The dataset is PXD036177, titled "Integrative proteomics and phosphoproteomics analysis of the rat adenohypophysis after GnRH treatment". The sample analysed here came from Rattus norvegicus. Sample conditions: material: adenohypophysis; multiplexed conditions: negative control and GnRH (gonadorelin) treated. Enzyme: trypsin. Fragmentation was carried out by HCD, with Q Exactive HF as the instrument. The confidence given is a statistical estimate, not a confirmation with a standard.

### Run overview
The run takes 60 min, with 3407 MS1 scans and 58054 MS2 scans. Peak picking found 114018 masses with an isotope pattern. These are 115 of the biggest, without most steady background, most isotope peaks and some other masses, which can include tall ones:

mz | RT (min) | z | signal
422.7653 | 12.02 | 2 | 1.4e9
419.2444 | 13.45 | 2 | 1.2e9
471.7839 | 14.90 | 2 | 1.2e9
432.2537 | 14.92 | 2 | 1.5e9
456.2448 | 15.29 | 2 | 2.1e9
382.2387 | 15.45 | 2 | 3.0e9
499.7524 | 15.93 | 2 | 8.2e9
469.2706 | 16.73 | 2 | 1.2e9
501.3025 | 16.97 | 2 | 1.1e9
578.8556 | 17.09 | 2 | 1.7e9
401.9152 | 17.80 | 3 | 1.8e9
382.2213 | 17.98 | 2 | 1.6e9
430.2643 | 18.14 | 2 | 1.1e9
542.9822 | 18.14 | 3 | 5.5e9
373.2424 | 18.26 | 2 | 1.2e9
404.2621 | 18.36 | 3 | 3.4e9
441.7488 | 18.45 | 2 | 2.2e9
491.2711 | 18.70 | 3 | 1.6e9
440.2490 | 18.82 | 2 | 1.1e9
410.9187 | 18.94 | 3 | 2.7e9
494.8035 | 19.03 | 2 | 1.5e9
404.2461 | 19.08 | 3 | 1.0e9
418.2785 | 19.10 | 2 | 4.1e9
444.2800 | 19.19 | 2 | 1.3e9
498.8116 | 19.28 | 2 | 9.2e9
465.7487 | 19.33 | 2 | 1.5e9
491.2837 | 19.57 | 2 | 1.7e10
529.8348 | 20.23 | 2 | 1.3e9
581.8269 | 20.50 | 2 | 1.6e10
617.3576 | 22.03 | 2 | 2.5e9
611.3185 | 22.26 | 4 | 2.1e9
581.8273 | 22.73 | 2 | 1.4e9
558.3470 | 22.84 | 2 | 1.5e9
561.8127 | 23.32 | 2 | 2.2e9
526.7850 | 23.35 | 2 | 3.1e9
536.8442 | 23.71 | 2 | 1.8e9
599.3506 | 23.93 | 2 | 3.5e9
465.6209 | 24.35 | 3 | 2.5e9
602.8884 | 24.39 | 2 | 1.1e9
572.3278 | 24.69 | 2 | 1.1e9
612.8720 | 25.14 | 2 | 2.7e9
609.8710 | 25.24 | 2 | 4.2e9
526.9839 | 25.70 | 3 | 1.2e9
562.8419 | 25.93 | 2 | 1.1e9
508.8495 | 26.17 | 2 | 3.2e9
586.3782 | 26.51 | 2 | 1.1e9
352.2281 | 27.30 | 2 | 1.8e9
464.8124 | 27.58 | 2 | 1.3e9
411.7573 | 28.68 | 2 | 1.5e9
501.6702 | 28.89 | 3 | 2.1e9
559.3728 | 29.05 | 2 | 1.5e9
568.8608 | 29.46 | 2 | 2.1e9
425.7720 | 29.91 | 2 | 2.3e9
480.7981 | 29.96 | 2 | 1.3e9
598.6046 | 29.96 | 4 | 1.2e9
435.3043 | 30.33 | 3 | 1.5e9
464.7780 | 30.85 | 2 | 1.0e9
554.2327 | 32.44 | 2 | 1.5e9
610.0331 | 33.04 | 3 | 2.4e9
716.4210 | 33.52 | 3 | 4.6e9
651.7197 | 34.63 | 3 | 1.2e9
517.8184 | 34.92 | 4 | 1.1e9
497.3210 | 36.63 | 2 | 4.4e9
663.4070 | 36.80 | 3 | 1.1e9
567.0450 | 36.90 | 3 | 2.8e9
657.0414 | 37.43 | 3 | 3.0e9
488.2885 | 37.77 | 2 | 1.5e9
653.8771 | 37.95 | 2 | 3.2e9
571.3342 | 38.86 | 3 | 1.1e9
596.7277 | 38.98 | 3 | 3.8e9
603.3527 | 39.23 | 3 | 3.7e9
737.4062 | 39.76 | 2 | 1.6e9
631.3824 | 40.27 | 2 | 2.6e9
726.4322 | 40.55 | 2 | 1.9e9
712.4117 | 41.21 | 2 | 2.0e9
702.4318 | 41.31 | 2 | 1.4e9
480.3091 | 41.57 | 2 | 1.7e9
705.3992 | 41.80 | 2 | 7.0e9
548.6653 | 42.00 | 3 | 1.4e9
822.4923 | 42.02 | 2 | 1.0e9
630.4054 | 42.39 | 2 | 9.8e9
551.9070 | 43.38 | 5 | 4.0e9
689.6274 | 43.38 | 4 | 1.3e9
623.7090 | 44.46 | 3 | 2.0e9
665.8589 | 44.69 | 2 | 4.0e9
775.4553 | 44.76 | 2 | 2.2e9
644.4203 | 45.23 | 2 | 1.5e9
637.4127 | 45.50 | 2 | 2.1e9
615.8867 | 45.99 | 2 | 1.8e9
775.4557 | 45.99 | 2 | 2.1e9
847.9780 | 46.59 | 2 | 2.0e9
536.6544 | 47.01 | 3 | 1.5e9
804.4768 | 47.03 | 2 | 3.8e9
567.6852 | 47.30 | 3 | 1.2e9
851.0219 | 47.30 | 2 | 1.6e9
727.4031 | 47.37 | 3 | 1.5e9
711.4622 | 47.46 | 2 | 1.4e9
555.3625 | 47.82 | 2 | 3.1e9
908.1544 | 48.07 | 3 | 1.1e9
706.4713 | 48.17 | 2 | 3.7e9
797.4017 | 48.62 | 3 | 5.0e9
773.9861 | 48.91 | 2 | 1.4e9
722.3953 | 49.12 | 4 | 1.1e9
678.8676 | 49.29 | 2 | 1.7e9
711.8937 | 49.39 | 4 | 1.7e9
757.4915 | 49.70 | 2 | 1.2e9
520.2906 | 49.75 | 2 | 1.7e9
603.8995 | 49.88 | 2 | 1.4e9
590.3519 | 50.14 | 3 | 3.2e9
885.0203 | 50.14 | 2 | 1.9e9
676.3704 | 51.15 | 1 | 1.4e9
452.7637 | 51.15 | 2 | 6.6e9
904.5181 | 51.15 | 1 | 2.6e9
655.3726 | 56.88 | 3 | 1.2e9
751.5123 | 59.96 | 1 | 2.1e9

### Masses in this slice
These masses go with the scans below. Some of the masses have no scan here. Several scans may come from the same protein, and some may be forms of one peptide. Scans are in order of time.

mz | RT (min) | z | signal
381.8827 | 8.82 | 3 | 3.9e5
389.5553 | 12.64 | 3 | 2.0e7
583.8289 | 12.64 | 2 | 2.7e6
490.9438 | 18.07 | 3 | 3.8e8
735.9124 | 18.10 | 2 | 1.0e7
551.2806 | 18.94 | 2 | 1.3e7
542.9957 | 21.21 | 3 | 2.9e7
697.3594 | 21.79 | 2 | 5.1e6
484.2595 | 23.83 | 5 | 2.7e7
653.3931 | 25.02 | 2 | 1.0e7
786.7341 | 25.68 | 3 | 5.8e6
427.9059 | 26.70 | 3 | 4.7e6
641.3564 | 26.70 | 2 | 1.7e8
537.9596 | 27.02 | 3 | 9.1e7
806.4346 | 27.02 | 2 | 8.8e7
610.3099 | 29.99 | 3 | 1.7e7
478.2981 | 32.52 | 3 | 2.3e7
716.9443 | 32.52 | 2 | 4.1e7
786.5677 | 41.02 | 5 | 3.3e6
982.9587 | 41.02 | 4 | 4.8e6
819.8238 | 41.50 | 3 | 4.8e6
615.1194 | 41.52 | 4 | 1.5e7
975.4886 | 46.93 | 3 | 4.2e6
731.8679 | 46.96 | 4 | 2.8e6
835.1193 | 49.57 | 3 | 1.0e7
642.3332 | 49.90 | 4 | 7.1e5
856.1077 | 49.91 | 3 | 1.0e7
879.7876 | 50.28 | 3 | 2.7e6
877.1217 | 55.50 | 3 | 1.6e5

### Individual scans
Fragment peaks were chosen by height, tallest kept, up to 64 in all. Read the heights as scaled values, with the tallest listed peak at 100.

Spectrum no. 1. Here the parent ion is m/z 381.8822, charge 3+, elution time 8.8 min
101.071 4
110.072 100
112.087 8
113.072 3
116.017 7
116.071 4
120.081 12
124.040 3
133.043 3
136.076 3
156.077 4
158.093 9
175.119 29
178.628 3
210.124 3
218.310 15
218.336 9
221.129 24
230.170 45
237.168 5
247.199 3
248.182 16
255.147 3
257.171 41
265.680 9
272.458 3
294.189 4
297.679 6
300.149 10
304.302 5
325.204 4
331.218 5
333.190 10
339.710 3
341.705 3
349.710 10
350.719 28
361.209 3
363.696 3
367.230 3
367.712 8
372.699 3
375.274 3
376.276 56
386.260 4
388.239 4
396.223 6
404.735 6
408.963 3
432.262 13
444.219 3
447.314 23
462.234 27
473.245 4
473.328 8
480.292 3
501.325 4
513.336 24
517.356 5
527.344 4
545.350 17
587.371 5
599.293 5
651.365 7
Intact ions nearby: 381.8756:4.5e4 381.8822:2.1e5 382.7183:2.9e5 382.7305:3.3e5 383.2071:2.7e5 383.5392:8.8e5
Assigned peaks:
- 110.072: immonium H
- 112.087: immonium R-NH3
- 158.093: y1-NH3
- 175.119: y1
- 230.170: intact tag
- 300.149: y5++
- 331.218: b1
- 333.190: y3
- 341.705: b4++
- 432.262: b2
- 444.219: y4-H2O
- 462.234: y4
- 517.356: a3
- 527.344: b3-H2O
- 545.350: b3
- 599.293: y5
Peptide candidates:
1. (tmt)-TTLHETGR (prob. 99%)
From: Endosome-lysosome associated apoptosis and autophagy regulator 1 (Elapor1, F1MAB2)

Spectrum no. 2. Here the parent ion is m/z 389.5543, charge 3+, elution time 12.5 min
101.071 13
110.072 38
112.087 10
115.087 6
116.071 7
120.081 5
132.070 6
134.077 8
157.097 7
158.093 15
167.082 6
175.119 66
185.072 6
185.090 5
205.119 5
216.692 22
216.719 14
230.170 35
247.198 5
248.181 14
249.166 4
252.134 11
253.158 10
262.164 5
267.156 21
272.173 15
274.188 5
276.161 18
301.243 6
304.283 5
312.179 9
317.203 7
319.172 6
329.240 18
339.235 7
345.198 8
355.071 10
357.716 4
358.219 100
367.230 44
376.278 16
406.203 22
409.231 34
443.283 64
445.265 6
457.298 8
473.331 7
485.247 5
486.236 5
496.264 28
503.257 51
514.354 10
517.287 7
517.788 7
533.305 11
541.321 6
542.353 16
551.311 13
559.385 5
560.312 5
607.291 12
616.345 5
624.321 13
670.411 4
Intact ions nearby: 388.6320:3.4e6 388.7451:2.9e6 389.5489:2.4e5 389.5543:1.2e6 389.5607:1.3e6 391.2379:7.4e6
Assigned peaks:
- 110.072: immonium H
- 112.087: immonium R-NH3
- 158.093: y1-NH3
- 175.119: y1
- 230.170: intact tag
- 252.134: y5++
- 267.156: b3-H2O++
- 276.161: b3++
- 319.172: y3
- 339.235: a1
- 367.230: b1
- 406.203: y4
- 485.247: y5-H2O
- 486.236: y5-NH3
- 503.257: y5
- 533.305: b3-H2O
- 551.311: b3
- 616.345: y6
Peptide candidates:
1. (tmt)-HPSLPSSGR (prob. 85%)
2. something else (prob. 15%)
From: TAP binding protein (Tapbp, A0ABK0LGP5)

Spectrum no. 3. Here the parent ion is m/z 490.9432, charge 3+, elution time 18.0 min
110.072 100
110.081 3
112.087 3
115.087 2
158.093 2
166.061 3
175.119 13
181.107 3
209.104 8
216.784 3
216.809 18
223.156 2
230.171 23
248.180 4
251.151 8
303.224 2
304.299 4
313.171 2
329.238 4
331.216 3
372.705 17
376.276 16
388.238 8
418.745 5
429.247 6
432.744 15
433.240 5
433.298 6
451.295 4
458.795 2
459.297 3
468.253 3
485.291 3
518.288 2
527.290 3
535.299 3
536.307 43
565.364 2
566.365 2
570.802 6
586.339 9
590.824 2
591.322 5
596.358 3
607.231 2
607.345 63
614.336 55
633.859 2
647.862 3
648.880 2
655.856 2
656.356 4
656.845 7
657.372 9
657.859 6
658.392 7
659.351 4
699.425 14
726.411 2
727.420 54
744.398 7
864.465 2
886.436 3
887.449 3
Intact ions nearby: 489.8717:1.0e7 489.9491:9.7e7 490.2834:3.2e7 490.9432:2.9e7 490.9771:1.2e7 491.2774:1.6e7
Assigned peaks:
- 110.072: immonium H
- 181.107: internal HA-CO
- 209.104: internal HA
- 223.156: internal LH-CO
- 230.171: intact tag
- 251.151: internal LH
- 303.224: a1
- 331.216: b1
- 372.705: y4++
- 376.276: y1
- 388.238: b2
- 429.247: y5++
- 432.744: b6++
- 468.253: b7++
- 485.291: b3
- 536.307: y2
- 570.802: y8++
- 586.339: a4
- 607.345: y3
- 614.336: b4
- 699.425: a5
- 727.420: b5
- 744.398: y4
- 864.465: b6
Peptide candidates:
1. (tmt)-TGPELHAC(cam)K(tmt) (prob. 99%)
From: Endosome-lysosome associated apoptosis and autophagy regulator 1 (Elapor1, F1MAB2)

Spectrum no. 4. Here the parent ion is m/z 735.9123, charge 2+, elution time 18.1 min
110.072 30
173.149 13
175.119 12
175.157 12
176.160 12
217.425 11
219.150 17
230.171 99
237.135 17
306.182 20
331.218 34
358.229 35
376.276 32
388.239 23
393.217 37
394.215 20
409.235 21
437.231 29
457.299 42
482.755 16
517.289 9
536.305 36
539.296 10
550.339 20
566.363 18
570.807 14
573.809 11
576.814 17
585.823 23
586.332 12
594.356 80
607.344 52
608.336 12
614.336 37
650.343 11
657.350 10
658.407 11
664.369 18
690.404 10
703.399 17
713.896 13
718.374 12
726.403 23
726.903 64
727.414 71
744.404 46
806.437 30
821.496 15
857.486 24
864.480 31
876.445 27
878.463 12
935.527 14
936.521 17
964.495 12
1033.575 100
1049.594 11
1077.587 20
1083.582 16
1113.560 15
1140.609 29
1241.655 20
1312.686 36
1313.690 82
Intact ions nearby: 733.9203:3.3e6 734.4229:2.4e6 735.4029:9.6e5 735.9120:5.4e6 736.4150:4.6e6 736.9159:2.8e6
Same neutral mass as scan 3, in a different charge state and at about the same time. The peaks in common include scan 3's b4, b5, b6, y1, y2, y3, y4 and y8++.
Assigned peaks:
- 110.072: immonium H
- 230.171: intact tag
- 331.218: b1
- 376.276: y1
- 388.239: b2
- 457.299: a3
- 536.305: y2
- 570.807: y8++
- 607.344: y3
- 614.336: b4
- 726.903: p-H2O++
- 727.414: b5
- 744.404: y4
- 857.486: y5
- 864.480: b6
- 1083.582: y7
- 1140.609: y8
Peptide candidates:
1. (tmt)-TGPELHAC(cam)K(tmt) (prob. 99%)
From: Endosome-lysosome associated apoptosis and autophagy regulator 1 (Elapor1, F1MAB2)

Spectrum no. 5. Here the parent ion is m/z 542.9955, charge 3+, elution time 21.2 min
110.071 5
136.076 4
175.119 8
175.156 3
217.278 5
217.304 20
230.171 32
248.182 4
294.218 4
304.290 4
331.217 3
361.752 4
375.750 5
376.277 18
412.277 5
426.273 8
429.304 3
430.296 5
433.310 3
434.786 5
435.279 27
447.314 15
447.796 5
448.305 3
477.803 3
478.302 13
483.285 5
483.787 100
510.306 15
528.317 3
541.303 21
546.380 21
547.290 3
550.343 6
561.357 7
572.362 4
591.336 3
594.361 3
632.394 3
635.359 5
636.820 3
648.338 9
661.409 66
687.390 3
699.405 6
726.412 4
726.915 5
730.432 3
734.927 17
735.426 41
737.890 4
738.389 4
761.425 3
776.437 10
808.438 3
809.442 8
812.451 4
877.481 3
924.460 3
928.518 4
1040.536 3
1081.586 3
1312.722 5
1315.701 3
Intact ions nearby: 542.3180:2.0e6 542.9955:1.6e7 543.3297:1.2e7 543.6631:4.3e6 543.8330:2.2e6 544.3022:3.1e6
Assigned peaks:
- 136.076: immonium Y
- 230.171: intact tag
- 294.218: b1++
- 375.750: b2++
- 376.277: y1
- 426.273: b3++
- 429.304: y2-H2O
- 447.314: y2
- 483.787: b4++
- 541.303: b5++
- 546.380: y3
- 661.409: y4
- 776.437: y5
- 877.481: y6
- 1040.536: y7
- 1081.586: b5
Peptide candidates:
1. (tmt)-K(tmt)YTN(deam)DVAK(tmt) (prob. 99%)
From: Endosome-lysosome associated apoptosis and autophagy regulator 1 (Elapor1, F1MAB2)

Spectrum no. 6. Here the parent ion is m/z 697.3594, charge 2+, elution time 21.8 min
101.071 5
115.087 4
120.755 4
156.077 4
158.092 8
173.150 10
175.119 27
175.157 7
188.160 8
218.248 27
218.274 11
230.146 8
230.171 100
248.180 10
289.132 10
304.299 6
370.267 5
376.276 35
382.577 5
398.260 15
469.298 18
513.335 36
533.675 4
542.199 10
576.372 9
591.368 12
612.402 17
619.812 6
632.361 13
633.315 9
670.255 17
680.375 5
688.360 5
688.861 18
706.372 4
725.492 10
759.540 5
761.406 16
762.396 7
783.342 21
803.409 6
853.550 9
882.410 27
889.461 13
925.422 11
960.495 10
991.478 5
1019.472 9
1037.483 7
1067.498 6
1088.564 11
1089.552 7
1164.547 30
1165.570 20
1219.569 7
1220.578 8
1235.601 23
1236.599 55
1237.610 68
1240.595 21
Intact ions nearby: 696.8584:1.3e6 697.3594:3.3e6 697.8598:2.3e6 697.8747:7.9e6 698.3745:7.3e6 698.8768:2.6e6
Assigned peaks:
- 101.071: immonium Q
- 158.092: y1-NH3
- 175.119: y1
- 230.171: intact tag
- 289.132: y2-NH3
- 370.267: a2
- 398.260: b2
- 469.298: b3
- 632.361: b4
- 633.315: y5
- 688.360: p-H2O++
- 761.406: b5
- 889.461: b6
- 925.422: y7
- 960.495: b7
- 1067.498: y9
- 1088.564: b8
Peptide candidates:
1. (tmt)-PAAYEQAQMR (prob. 99%)
From: B-cell receptor-associated protein (Bcap29, Q5XIU4)

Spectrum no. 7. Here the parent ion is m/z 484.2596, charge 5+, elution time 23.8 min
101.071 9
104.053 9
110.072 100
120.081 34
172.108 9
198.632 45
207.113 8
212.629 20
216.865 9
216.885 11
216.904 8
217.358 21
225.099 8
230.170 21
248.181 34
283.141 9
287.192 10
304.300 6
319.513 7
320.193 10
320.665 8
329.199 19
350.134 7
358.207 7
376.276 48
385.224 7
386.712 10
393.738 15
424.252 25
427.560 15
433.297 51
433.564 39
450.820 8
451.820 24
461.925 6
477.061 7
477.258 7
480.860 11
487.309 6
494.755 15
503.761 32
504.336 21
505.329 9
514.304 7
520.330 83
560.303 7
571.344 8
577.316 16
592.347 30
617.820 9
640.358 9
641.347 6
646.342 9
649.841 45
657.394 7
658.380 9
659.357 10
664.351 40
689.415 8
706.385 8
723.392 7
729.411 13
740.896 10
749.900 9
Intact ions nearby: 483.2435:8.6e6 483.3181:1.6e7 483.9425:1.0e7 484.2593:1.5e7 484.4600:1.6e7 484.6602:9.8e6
Assigned peaks: no ion series assigned
Peptide candidates: no peptide assigned

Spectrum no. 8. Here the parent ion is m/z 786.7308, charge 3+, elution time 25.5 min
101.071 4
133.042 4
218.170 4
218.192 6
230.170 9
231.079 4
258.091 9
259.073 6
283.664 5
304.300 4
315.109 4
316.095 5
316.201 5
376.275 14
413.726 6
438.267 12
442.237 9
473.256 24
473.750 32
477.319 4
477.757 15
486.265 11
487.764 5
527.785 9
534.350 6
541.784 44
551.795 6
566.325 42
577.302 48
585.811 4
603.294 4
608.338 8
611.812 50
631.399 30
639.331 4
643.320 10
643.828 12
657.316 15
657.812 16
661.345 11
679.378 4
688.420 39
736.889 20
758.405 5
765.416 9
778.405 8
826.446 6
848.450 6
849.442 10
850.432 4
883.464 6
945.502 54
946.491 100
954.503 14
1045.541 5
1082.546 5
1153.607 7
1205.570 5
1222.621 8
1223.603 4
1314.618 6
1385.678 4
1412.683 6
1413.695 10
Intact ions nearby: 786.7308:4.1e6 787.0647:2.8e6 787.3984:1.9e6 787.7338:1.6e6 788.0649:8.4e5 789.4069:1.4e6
Assigned peaks: no ion series assigned
Peptide candidates: no peptide assigned

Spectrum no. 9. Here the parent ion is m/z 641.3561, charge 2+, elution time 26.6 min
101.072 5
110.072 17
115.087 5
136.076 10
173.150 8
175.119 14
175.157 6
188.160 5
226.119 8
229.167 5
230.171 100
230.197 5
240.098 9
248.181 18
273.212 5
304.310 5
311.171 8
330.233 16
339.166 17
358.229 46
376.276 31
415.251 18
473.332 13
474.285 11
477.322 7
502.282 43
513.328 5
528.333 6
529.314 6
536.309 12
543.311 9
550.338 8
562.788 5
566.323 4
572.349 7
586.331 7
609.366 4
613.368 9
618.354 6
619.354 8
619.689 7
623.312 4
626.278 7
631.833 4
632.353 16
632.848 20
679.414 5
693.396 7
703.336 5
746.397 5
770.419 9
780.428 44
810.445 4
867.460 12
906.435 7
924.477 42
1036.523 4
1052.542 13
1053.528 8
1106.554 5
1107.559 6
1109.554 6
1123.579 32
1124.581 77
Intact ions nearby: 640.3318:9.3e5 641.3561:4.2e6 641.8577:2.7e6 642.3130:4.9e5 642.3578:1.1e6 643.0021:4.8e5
Assigned peaks:
- 101.072: immonium Q
- 230.171: intact tag
- 330.233: a1
- 358.229: b1
- 376.276: y1
- 415.251: b2
- 474.285: a3
- 502.282: b3
- 536.309: y2
- 632.353: p-H2O++
- 632.848: p-NH3++
- 746.397: b5
- 780.428: y4
- 867.460: y5
- 906.435: b6
- 924.477: y6
Peptide candidates:
1. (tmt)-QGSPFC(cam)K(tmt) (prob. 98%)
From: Endosome-lysosome associated apoptosis and autophagy regulator 1 (Elapor1, F1MAB2)

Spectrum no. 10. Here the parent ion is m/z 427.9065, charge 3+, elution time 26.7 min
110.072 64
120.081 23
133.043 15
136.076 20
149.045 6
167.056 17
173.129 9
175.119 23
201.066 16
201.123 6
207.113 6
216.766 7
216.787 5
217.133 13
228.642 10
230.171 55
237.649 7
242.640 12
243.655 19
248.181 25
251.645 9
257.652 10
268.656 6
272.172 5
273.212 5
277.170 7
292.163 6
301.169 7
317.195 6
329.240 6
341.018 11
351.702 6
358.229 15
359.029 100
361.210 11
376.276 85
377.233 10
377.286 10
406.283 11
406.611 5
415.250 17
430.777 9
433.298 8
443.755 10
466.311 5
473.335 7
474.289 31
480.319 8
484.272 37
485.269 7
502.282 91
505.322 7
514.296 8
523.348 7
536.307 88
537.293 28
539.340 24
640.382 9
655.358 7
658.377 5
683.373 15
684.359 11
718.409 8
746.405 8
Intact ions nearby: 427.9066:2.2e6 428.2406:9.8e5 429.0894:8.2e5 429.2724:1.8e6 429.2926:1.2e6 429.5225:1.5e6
The same neutral mass as scan 9, at another charge and at about the same time. Recurring here: that scan's b1, b2, b3, b5, y1 and y2.
Assigned peaks:
- 120.081: immonium F
- 133.043: immonium C(cam)
- 230.171: intact tag
- 268.656: y2++
- 358.229: b1
- 376.276: y1
- 415.250: b2
- 474.289: a3
- 484.272: b3-H2O
- 502.282: b3
- 536.307: y2
- 683.373: y3
- 718.409: a5
- 746.405: b5
Peptide candidates:
1. (tmt)-QGSPFC(cam)K(tmt) (prob. 99%)
From: Endosome-lysosome associated apoptosis and autophagy regulator 1 (Elapor1, F1MAB2)

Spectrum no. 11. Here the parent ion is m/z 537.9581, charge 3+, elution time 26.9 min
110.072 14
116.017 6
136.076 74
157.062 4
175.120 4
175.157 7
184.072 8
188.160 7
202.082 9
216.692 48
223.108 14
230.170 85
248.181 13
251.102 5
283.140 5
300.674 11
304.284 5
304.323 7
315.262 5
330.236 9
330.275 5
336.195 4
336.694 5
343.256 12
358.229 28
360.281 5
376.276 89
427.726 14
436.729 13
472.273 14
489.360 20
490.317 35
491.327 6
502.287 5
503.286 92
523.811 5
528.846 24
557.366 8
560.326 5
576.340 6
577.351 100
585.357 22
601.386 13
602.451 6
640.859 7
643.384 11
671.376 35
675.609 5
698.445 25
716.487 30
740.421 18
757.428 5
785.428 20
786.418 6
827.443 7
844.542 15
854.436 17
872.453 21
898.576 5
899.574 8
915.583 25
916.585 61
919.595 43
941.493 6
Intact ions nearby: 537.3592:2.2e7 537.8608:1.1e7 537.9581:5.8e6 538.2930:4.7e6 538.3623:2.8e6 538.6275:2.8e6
Assigned peaks:
- 136.076: immonium Y
- 184.072: internal NS-H2O
- 202.082: internal NS
- 223.108: internal SY-CO
- 230.170: intact tag
- 251.102: internal SY
- 283.140: internal PAN
- 315.262: a1
- 343.256: b1
- 376.276: y1
- 490.317: y2
- 503.286: b2
- 560.326: y3-NH3
- 577.351: y3
- 643.384: a4
- 671.376: b4
- 740.421: y4
- 757.428: a5
- 785.428: b5
- 827.443: y5
- 854.436: b6-H2O
- 872.453: b6
- 941.493: y6
Peptide candidates:
1. (tmt)-LC(cam)PANSYSNK(tmt) (prob. 99%)
From: Endosome-lysosome associated apoptosis and autophagy regulator 1 (Elapor1, F1MAB2)

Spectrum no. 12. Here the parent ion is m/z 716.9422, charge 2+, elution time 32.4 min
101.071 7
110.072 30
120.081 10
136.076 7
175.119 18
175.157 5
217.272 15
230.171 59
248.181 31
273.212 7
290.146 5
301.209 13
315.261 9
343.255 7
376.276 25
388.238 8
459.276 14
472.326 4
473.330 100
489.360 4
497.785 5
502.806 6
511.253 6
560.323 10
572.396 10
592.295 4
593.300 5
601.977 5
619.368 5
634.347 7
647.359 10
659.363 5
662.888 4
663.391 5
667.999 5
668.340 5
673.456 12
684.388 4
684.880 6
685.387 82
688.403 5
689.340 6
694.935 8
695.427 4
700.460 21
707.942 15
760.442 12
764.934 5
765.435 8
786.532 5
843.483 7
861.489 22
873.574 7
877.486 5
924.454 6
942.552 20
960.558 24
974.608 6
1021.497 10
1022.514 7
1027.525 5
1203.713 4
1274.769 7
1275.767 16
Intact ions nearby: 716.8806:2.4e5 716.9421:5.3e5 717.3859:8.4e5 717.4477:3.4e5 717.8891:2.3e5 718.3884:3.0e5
Assigned peaks:
- 230.171: intact tag
- 273.212: a1
- 301.209: b1
- 376.276: y1
- 388.238: b2
- 459.276: b3
- 473.330: y2
- 560.323: b4
- 572.396: y3
- 647.359: b5
- 673.456: y4
- 707.942: p-H2O++
- 760.442: b6
- 786.532: y5
- 843.483: b7-H2O
- 861.489: b7
- 873.574: y6
- 942.552: b8-H2O
- 960.558: b8
- 974.608: y7
Peptide candidates:
1. (tmt)-ASATSLTVPK(tmt) (prob. 99%)
From: TAP binding protein (Tapbp, A0ABK0LGP5)

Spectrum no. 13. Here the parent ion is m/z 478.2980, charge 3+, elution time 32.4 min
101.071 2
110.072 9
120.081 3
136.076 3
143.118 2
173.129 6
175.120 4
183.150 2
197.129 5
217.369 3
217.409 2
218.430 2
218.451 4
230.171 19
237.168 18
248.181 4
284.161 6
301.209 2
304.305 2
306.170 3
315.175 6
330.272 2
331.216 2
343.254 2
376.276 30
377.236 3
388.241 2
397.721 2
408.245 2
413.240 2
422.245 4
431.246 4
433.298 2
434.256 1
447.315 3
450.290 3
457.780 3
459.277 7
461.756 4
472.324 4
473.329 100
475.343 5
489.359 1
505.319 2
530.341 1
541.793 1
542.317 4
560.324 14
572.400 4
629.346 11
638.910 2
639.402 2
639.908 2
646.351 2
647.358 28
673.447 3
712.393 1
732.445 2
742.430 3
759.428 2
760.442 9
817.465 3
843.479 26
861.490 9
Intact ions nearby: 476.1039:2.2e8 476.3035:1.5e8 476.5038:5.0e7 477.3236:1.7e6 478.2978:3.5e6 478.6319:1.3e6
Same neutral mass as scan 12, in a different charge state and at about the same time. Recurring here: scan 12's b4, b5, b6, b7, y1, y2, y3 and y4.
Assigned peaks:
- 197.129: internal VP
- 230.171: intact tag
- 237.168: y2++
- 301.209: b1
- 376.276: y1
- 388.241: b2
- 459.277: b3
- 473.329: y2
- 542.317: b4-H2O
- 560.324: b4
- 572.400: y3
- 629.346: b5-H2O
- 647.358: b5
- 673.447: y4
- 732.445: a6
- 742.430: b6-H2O
- 760.442: b6
- 843.479: b7-H2O
- 861.490: b7
Peptide candidates:
1. (tmt)-ASATSLTVPK(tmt) (prob. 99%)
From: TAP binding protein (Tapbp, A0ABK0LGP5)

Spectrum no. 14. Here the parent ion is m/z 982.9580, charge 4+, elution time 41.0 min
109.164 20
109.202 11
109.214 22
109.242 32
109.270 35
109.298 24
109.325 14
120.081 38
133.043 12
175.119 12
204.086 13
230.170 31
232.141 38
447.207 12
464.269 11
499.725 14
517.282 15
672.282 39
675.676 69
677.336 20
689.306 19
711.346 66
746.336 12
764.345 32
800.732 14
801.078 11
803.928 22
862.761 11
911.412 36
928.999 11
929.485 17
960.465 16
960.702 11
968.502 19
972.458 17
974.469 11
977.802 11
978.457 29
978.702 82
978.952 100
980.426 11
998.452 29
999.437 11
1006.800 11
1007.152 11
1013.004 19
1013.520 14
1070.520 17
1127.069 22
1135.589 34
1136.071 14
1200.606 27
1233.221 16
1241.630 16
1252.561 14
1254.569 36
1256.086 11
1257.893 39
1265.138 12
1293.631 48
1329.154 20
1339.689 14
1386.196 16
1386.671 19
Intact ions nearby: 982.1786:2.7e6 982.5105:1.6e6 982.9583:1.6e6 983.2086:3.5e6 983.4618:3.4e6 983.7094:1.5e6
Assigned peaks:
- 120.081: immonium F
- 133.043: immonium C(cam)
- 175.119: y1
- 230.170: intact tag
- 232.141: y2
- 517.282: b3
- 672.282: y6-NH3
- 675.676: y13+++
- 689.306: y6
- 711.346: y10++
- 746.336: b5-H2O
- 764.345: b5
- 800.732: y16+++
- 862.761: y18+++
- 911.412: b6
- 977.802: y21+++
- 978.457: p-H2O++++
- 978.702: p-NH3++++
- 978.952: p-NH3++++ 13C
- 980.426: b7-H2O
- 998.452: b7
- 1006.800: y22+++
- 1013.004: y13++
- 1070.520: y14++
- 1127.069: y15++
- 1200.606: y16++
- 1233.221: b26+++
- 1254.569: b18++
- 1265.138: y17++
- 1293.631: y9
- 1329.154: y19++
- 1386.196: y20++
Peptide candidates:
1. (tmt)-GTEC(cam)SFSC(cam)NAGEFLDMK(tmt)DQSC(cam)K(tmt)PC(cam)AEGR (prob. 99%)
From: Endosome-lysosome associated apoptosis and autophagy regulator 1 (Elapor1, F1MAB2)

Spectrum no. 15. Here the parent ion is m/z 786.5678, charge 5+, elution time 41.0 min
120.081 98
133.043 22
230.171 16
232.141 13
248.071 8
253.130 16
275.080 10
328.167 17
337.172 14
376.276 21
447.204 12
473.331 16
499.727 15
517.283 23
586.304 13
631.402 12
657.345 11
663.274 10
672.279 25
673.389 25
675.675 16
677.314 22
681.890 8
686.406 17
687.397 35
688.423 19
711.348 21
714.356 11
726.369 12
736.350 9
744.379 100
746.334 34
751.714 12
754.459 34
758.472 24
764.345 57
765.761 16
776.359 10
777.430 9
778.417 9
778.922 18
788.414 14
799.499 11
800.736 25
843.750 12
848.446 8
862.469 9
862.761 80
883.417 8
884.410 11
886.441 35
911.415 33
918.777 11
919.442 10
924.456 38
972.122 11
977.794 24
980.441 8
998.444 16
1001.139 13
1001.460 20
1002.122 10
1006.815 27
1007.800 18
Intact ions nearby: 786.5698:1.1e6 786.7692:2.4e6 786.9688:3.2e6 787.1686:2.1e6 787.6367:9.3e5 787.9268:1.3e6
The same neutral mass as scan 14, at another charge and at about the same time. Recurring here: scan 14's b6, b7, y2, y10++, y13+++, y16+++, y18+++ and y21+++.
Assigned peaks:
- 120.081: immonium F
- 133.043: immonium C(cam)
- 230.171: intact tag
- 232.141: y2
- 248.071: internal C(cam)S
- 275.080: internal C(cam)N
- 517.283: b3
- 672.279: y6-NH3
- 675.675: y13+++
- 677.314: b4
- 711.348: y10++
- 736.350: a5
- 746.334: b5-H2O
- 751.714: y15+++
- 764.345: b5
- 800.736: y16+++
- 843.750: y17+++
- 862.761: y18+++
- 883.417: a6
- 886.441: y19+++
- 911.415: b6
- 924.456: y20+++
- 977.794: y21+++
- 980.441: b7-H2O
- 998.444: b7
Peptide candidates:
1. (tmt)-GTEC(cam)SFSC(cam)NAGEFLDMK(tmt)DQSC(cam)K(tmt)PC(cam)AEGR (prob. 99%)
From: Endosome-lysosome associated apoptosis and autophagy regulator 1 (Elapor1, F1MAB2)

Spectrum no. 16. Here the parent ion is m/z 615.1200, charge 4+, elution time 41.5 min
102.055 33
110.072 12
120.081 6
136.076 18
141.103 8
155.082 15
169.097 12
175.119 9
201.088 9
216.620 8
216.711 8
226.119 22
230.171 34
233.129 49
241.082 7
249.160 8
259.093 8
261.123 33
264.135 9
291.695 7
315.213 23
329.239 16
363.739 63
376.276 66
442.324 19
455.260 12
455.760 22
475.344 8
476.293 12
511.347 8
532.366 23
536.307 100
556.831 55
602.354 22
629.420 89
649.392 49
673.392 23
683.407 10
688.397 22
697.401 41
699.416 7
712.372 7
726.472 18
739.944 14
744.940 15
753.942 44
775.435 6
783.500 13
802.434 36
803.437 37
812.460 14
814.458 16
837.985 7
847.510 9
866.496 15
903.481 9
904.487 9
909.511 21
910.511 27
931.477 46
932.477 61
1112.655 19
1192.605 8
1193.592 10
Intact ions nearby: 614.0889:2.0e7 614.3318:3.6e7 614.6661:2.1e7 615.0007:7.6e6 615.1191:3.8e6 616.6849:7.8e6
Assigned peaks:
- 102.055: immonium E
- 226.119: internal PAG
- 230.171: intact tag
- 315.213: y4++
- 363.739: y5++
- 376.276: y1
- 475.344: y2
- 476.293: y8++
- 532.366: y3
- 556.831: b6++
- 629.420: y4
- 688.397: b9-H2O++
- 697.401: b9++
- 726.472: y5
- 744.940: b10-H2O++
- 753.942: b10++
- 783.500: y6
- 837.985: b12++
- 847.510: b3
- 866.496: b13++
- 1112.655: b6
Peptide candidates:
1. (tmt)-MEK(tmt)PPAPPSLPAGPPGVK(tmt) (prob. 99%)
From: Splicing factor 3A subunit 2 (Sf3a2, Q6AXT8)

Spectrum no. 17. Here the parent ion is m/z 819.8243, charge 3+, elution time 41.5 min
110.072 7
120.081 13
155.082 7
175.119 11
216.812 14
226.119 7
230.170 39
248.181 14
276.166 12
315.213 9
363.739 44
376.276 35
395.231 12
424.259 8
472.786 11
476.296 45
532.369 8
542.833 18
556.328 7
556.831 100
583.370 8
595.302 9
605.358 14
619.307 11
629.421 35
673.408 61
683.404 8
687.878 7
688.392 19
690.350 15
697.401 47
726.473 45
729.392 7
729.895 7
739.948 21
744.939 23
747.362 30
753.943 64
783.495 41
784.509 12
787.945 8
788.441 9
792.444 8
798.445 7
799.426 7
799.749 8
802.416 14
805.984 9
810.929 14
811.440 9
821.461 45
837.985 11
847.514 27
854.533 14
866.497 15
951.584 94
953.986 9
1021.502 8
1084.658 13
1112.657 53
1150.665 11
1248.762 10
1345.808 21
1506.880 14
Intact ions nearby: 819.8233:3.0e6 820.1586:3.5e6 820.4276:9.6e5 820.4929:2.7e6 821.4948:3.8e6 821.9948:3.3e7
The same neutral mass as scan 16, at another charge and at about the same time. Shared peaks include scan 16's y1, y3, y4, y4++, y5, y5++, y6 and y8++.
Assigned peaks:
- 155.082: internal GP
- 226.119: internal PAG
- 230.170: intact tag
- 315.213: y4++
- 363.739: y5++
- 376.276: y1
- 395.231: internal PPSL
- 424.259: b3++
- 472.786: b4++
- 476.296: y8++
- 532.369: y3
- 556.831: b6++
- 605.358: b7++
- 629.421: y4
- 673.408: y12++
- 688.392: b9-H2O++
- 697.401: b9++
- 726.473: y5
- 744.939: b10-H2O++
- 753.943: b10++
- 783.495: y6
- 805.984: y15++
- 837.985: b12++
- 847.514: b3
- 854.533: y7
- 866.497: b13++
- 951.584: y8
- 1084.658: a6
- 1112.657: b6
- 1248.762: y11
- 1345.808: y12
- 1506.880: b10
Peptide candidates:
1. (tmt)-MEK(tmt)PPAPPSLPAGPPGVK(tmt) (prob. 99%)
From: Splicing factor 3A subunit 2 (Sf3a2, Q6AXT8)

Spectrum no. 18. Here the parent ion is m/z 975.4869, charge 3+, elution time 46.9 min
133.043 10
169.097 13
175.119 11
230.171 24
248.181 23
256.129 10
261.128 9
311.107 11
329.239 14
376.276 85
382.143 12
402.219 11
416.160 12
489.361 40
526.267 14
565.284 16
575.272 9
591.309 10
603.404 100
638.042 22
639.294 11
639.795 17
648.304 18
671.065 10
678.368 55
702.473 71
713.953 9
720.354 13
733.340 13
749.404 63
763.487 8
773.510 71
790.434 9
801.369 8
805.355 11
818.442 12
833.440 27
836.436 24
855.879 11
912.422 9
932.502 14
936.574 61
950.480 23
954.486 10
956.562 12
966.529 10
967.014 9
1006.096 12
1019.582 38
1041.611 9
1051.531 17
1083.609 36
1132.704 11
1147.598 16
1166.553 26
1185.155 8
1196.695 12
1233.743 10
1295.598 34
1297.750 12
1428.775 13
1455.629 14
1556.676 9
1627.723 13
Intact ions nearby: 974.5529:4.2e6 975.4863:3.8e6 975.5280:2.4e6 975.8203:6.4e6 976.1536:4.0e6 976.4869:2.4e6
Assigned peaks:
- 133.043: immonium C(cam)
- 230.171: intact tag
- 261.128: internal LM(ox)
- 311.107: internal M(ox)Y
- 376.276: y1
- 382.143: internal M(ox)YA
- 402.219: b2
- 489.361: y2
- 565.284: b3
- 603.404: y3
- 678.368: b4
- 702.473: y4
- 749.404: b5
- 773.510: y5
- 836.436: b6
- 936.574: y6
- 950.480: b7
- 1051.531: b8
- 1083.609: y7
- 1166.553: b9
- 1196.695: y8
- 1233.743: y9-CH4SO
- 1295.598: b10
- 1297.750: y9
- 1455.629: b11
- 1556.676: b12
- 1627.723: b13
Peptide candidates:
1. (tmt)-GDYIASNTDEC(cam)TATLM(ox)YAVNLK(tmt) (prob. 99%)
From: Endosome-lysosome associated apoptosis and autophagy regulator 1 (Elapor1, F1MAB2)

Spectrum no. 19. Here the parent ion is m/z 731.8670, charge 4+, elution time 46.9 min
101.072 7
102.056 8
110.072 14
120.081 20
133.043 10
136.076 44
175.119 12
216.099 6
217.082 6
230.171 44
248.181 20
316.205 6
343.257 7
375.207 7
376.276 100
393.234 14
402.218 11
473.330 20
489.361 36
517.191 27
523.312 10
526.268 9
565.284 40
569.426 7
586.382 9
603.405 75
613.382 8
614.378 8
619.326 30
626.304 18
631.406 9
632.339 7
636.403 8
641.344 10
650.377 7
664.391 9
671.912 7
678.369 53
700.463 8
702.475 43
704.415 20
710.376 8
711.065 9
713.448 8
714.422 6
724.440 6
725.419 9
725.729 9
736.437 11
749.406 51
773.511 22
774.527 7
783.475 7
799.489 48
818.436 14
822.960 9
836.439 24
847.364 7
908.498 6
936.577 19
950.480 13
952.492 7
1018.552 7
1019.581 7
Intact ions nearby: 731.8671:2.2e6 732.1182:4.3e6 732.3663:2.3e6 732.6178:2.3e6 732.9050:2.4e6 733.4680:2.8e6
The same neutral mass as scan 18, in a different charge state and at about the same time. Shared peaks include scan 18's b6, b7, y1, y2, y3, y4, y5 and y6.
Assigned peaks:
- 102.056: immonium E
- 133.043: immonium C(cam)
- 136.076: immonium Y
- 216.099: internal NT
- 217.082: internal TD
- 230.171: intact tag
- 376.276: y1
- 402.218: b2
- 489.361: y2
- 565.284: b3
- 586.382: y3-NH3
- 603.405: y3
- 650.377: a4
- 678.369: b4
- 702.475: y4
- 749.406: b5
- 773.511: y5
- 836.439: b6
- 936.577: y6
- 950.480: b7
Peptide candidates:
1. (tmt)-GDYIASNTDEC(cam)TATLM(ox)YAVNLK(tmt) (prob. 99%)
From: Endosome-lysosome associated apoptosis and autophagy regulator 1 (Elapor1, F1MAB2)

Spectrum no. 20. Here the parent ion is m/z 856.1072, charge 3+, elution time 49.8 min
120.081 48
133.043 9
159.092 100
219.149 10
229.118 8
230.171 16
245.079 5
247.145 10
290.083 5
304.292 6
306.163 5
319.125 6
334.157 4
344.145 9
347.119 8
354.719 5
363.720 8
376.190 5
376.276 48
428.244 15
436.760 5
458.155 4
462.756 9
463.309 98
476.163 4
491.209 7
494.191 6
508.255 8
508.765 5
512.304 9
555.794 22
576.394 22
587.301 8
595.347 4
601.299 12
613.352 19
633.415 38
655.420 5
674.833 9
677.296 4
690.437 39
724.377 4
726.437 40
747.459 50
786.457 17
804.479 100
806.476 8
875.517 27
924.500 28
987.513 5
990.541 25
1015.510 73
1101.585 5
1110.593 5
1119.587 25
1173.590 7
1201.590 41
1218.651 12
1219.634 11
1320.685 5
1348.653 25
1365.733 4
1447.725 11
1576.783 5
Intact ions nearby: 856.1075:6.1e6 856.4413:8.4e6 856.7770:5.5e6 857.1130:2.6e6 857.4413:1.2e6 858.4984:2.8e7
Assigned peaks:
- 120.081: immonium F
- 133.043: immonium C(cam)
- 159.092: immonium W
- 219.149: internal FV-CO
- 229.118: internal VE
- 230.171: intact tag
- 245.079: internal ED
- 247.145: internal FV
- 290.083: internal EC(cam)
- 306.163: internal WF-CO
- 319.125: internal C(cam)W-CO
- 334.157: internal WF
- 344.145: internal VED
- 347.119: internal C(cam)W
- 376.190: internal FVE
- 376.276: y1
- 463.309: y2
- 476.163: internal EC(cam)W
- 512.304: b3
- 576.394: y3
- 595.347: b4-H2O
- 613.352: b4
- 633.415: y4
- 690.437: y5
- 726.437: b5
- 747.459: y6
- 804.479: y7
- 875.517: y8
- 987.513: a7
- 990.541: y9
- 1015.510: b7
- 1101.585: y10-H2O
- 1119.587: y10
- 1173.590: a8
- 1201.590: b8
- 1218.651: y11
- 1348.653: b9
- 1365.733: y12
- 1447.725: b10
- 1576.783: b11
Peptide candidates:
1. (tmt)-GPQTIEC(cam)WFVEDAGGGGLSK(tmt) (prob. 99%)
From: TAP binding protein (Tapbp, A0ABK0LGP5)

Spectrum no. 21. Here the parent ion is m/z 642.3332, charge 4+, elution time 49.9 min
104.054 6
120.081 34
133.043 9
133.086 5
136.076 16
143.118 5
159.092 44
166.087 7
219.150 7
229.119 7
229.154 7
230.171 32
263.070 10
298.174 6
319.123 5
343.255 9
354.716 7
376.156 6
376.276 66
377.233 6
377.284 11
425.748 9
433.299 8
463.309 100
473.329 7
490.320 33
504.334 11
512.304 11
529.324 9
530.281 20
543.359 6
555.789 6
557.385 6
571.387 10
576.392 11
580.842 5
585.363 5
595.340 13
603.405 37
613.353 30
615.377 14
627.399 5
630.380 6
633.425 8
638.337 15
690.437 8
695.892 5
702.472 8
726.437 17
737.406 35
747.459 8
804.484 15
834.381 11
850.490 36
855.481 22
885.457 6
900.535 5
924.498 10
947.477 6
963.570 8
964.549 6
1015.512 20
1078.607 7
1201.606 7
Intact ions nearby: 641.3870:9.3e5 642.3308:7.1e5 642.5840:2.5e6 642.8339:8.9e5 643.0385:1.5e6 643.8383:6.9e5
The same neutral mass as scan 20, at another charge and at about the same time. Recurring here: scan 20's b5, b7, y1, y2, y3, y5, y6 and y7.
Assigned peaks:
- 120.081: immonium F
- 133.043: immonium C(cam)
- 159.092: immonium W
- 229.119: internal VE
- 230.171: intact tag
- 376.276: y1
- 463.309: y2
- 512.304: b3
- 576.392: y3
- 595.340: b4-H2O
- 613.353: b4
- 690.437: y5
- 726.437: b5
- 747.459: y6
- 804.484: y7
- 855.481: b6
- 1015.512: b7
Peptide candidates:
1. (tmt)-GPQTIEC(cam)WFVEDAGGGGLSK(tmt) (prob. 99%)
From: TAP binding protein (Tapbp, A0ABK0LGP5)

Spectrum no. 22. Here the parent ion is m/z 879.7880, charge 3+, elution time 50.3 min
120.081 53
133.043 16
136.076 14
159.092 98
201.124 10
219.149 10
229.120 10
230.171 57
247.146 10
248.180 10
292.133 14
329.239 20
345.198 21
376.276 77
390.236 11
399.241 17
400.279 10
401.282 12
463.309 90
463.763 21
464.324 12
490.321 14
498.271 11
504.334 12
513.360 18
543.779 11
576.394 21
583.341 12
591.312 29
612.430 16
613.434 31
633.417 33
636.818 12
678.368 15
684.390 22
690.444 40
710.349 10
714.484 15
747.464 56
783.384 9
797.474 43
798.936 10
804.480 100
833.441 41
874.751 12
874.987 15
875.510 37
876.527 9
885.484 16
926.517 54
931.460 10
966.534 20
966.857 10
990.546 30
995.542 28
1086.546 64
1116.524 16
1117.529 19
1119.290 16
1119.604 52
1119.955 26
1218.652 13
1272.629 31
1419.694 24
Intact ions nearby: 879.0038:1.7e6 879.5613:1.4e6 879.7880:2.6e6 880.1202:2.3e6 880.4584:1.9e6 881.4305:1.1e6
Relative to scan 21, the neutral mass is about 71.04 Da heavier. Shared peaks include scan 21's y1, y2, y3, y5, y6 and y7. Moved by the same mass: scan 21's b3 to 583.341 (b4 here), b4 to 684.390 (b5 here), b5 to 797.474 (b6 here), b6 to 926.517 (b7 here), b7 to 1086.546 (b8 here).
Assigned peaks:
- 120.081: immonium F
- 133.043: immonium C(cam)
- 159.092: immonium W
- 201.124: internal LS
- 219.149: internal FV-CO
- 229.120: internal VE
- 230.171: intact tag
- 247.146: internal FV
- 376.276: y1
- 463.309: y2
- 576.394: y3
- 583.341: b4
- 633.417: y4
- 684.390: b5
- 690.444: y5
- 747.464: y6
- 797.474: b6
- 804.480: y7
- 875.510: y8
- 926.517: b7
- 990.546: y9
- 1086.546: b8
- 1218.652: y11
- 1272.629: b9
- 1419.694: b10
Peptide candidates:
1. (tmt)-AGPQTIEC(cam)WFVEDAGGGGLSK(tmt) (prob. 99%)
From: TAP binding protein (Tapbp, A0ABK0LGP5)

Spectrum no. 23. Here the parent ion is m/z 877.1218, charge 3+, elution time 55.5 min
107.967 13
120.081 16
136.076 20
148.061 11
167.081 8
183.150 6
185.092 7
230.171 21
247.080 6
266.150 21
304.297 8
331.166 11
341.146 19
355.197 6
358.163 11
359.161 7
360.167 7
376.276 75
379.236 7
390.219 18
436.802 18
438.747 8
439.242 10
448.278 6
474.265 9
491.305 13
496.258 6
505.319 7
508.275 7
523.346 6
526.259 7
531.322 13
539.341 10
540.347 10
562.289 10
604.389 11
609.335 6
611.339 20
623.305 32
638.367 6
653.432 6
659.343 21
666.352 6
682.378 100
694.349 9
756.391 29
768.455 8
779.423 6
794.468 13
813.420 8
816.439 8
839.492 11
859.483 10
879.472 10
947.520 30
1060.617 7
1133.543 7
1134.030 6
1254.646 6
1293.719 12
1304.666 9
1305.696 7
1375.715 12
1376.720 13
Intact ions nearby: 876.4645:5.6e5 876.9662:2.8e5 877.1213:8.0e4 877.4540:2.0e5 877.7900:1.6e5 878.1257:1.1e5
Assigned peaks:
- 120.081: immonium F
- 136.076: immonium Y
- 148.061: y1
- 230.171: intact tag
- 266.150: internal APP
- 355.197: internal APSV
- 358.163: internal LED
- 379.236: internal PPAL
- 448.278: b2
- 496.258: internal PPPFG
- 508.275: internal PPALE
- 562.289: y5
- 611.339: b3
- 623.305: internal PPALED
- 659.343: y6
- 682.378: b4
- 756.391: y7
- 779.423: b5
- 813.420: y8
- 947.520: b7
- 1060.617: b8
- 1254.646: y13
- 1304.666: b10
- 1375.715: b11
- 1376.720: b11 13C
Peptide candidates:
1. (tmt)-FAYAPPALEDAPSVASGPPPFGLE (prob. 99%)
From: TAP binding protein (Tapbp, A0ABK0LGP5)

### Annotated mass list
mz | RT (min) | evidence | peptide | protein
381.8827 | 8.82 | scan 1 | (tmt)-TTLHETGR | Elapor1
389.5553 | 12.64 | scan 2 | (tmt)-HPSLPSSGR | Tapbp
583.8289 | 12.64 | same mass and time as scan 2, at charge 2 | (tmt)-HPSLPSSGR | Tapbp
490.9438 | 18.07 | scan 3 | (tmt)-TGPELHAC(cam)K(tmt) | Elapor1
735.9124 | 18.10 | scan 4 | (tmt)-TGPELHAC(cam)K(tmt) | Elapor1
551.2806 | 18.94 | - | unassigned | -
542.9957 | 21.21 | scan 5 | (tmt)-K(tmt)YTN(deam)DVAK(tmt) | Elapor1
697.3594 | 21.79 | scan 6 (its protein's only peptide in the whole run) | (tmt)-PAAYEQAQMR | Bcap29 (rests on one peptide)
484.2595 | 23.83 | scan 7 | unassigned | -
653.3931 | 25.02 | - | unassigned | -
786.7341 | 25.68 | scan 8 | unassigned | -
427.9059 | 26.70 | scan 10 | (tmt)-QGSPFC(cam)K(tmt) | Elapor1
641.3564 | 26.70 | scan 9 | (tmt)-QGSPFC(cam)K(tmt) | Elapor1
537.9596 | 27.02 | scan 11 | (tmt)-LC(cam)PANSYSNK(tmt) | Elapor1
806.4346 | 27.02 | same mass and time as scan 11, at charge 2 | (tmt)-LC(cam)PANSYSNK(tmt) | Elapor1
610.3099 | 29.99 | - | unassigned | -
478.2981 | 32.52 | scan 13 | (tmt)-ASATSLTVPK(tmt) | Tapbp
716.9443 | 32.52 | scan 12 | (tmt)-ASATSLTVPK(tmt) | Tapbp
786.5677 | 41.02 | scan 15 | (tmt)-GTEC(cam)SFSC(cam)NAGEFLDMK(tmt)DQSC(cam)K(tmt)PC(cam)AEGR | Elapor1
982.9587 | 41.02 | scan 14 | (tmt)-GTEC(cam)SFSC(cam)NAGEFLDMK(tmt)DQSC(cam)K(tmt)PC(cam)AEGR | Elapor1
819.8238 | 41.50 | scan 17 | (tmt)-MEK(tmt)PPAPPSLPAGPPGVK(tmt) | Sf3a2
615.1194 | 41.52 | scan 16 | (tmt)-MEK(tmt)PPAPPSLPAGPPGVK(tmt) | Sf3a2
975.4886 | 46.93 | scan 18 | (tmt)-GDYIASNTDEC(cam)TATLM(ox)YAVNLK(tmt) | Elapor1
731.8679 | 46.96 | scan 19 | (tmt)-GDYIASNTDEC(cam)TATLM(ox)YAVNLK(tmt) | Elapor1
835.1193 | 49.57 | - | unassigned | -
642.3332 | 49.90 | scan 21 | (tmt)-GPQTIEC(cam)WFVEDAGGGGLSK(tmt) | Tapbp
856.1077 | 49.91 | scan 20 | (tmt)-GPQTIEC(cam)WFVEDAGGGGLSK(tmt) | Tapbp
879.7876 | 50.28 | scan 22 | (tmt)-AGPQTIEC(cam)WFVEDAGGGGLSK(tmt) | Tapbp
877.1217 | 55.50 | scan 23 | (tmt)-FAYAPPALEDAPSVASGPPPFGLE | Tapbp

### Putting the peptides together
- Scans 1, 3, 4, 5, 9, 10, 11, 14, 15, 18 and 19: 7 peptides of Endosome-lysosome associated apoptosis and autophagy regulator 1 (Elapor1, F1MAB2). These scans cover residues 42-50, 88-115, 163-184, 287-303 and 556-571 of its 1004 residues.
- Scans 2, 12, 13, 20, 21, 22 and 23: 5 peptides of TAP binding protein (Tapbp, A0ABK0LGP5). These scans cover residues 72-92, 234-257, 439-447 and 500-509 of its 515 residues.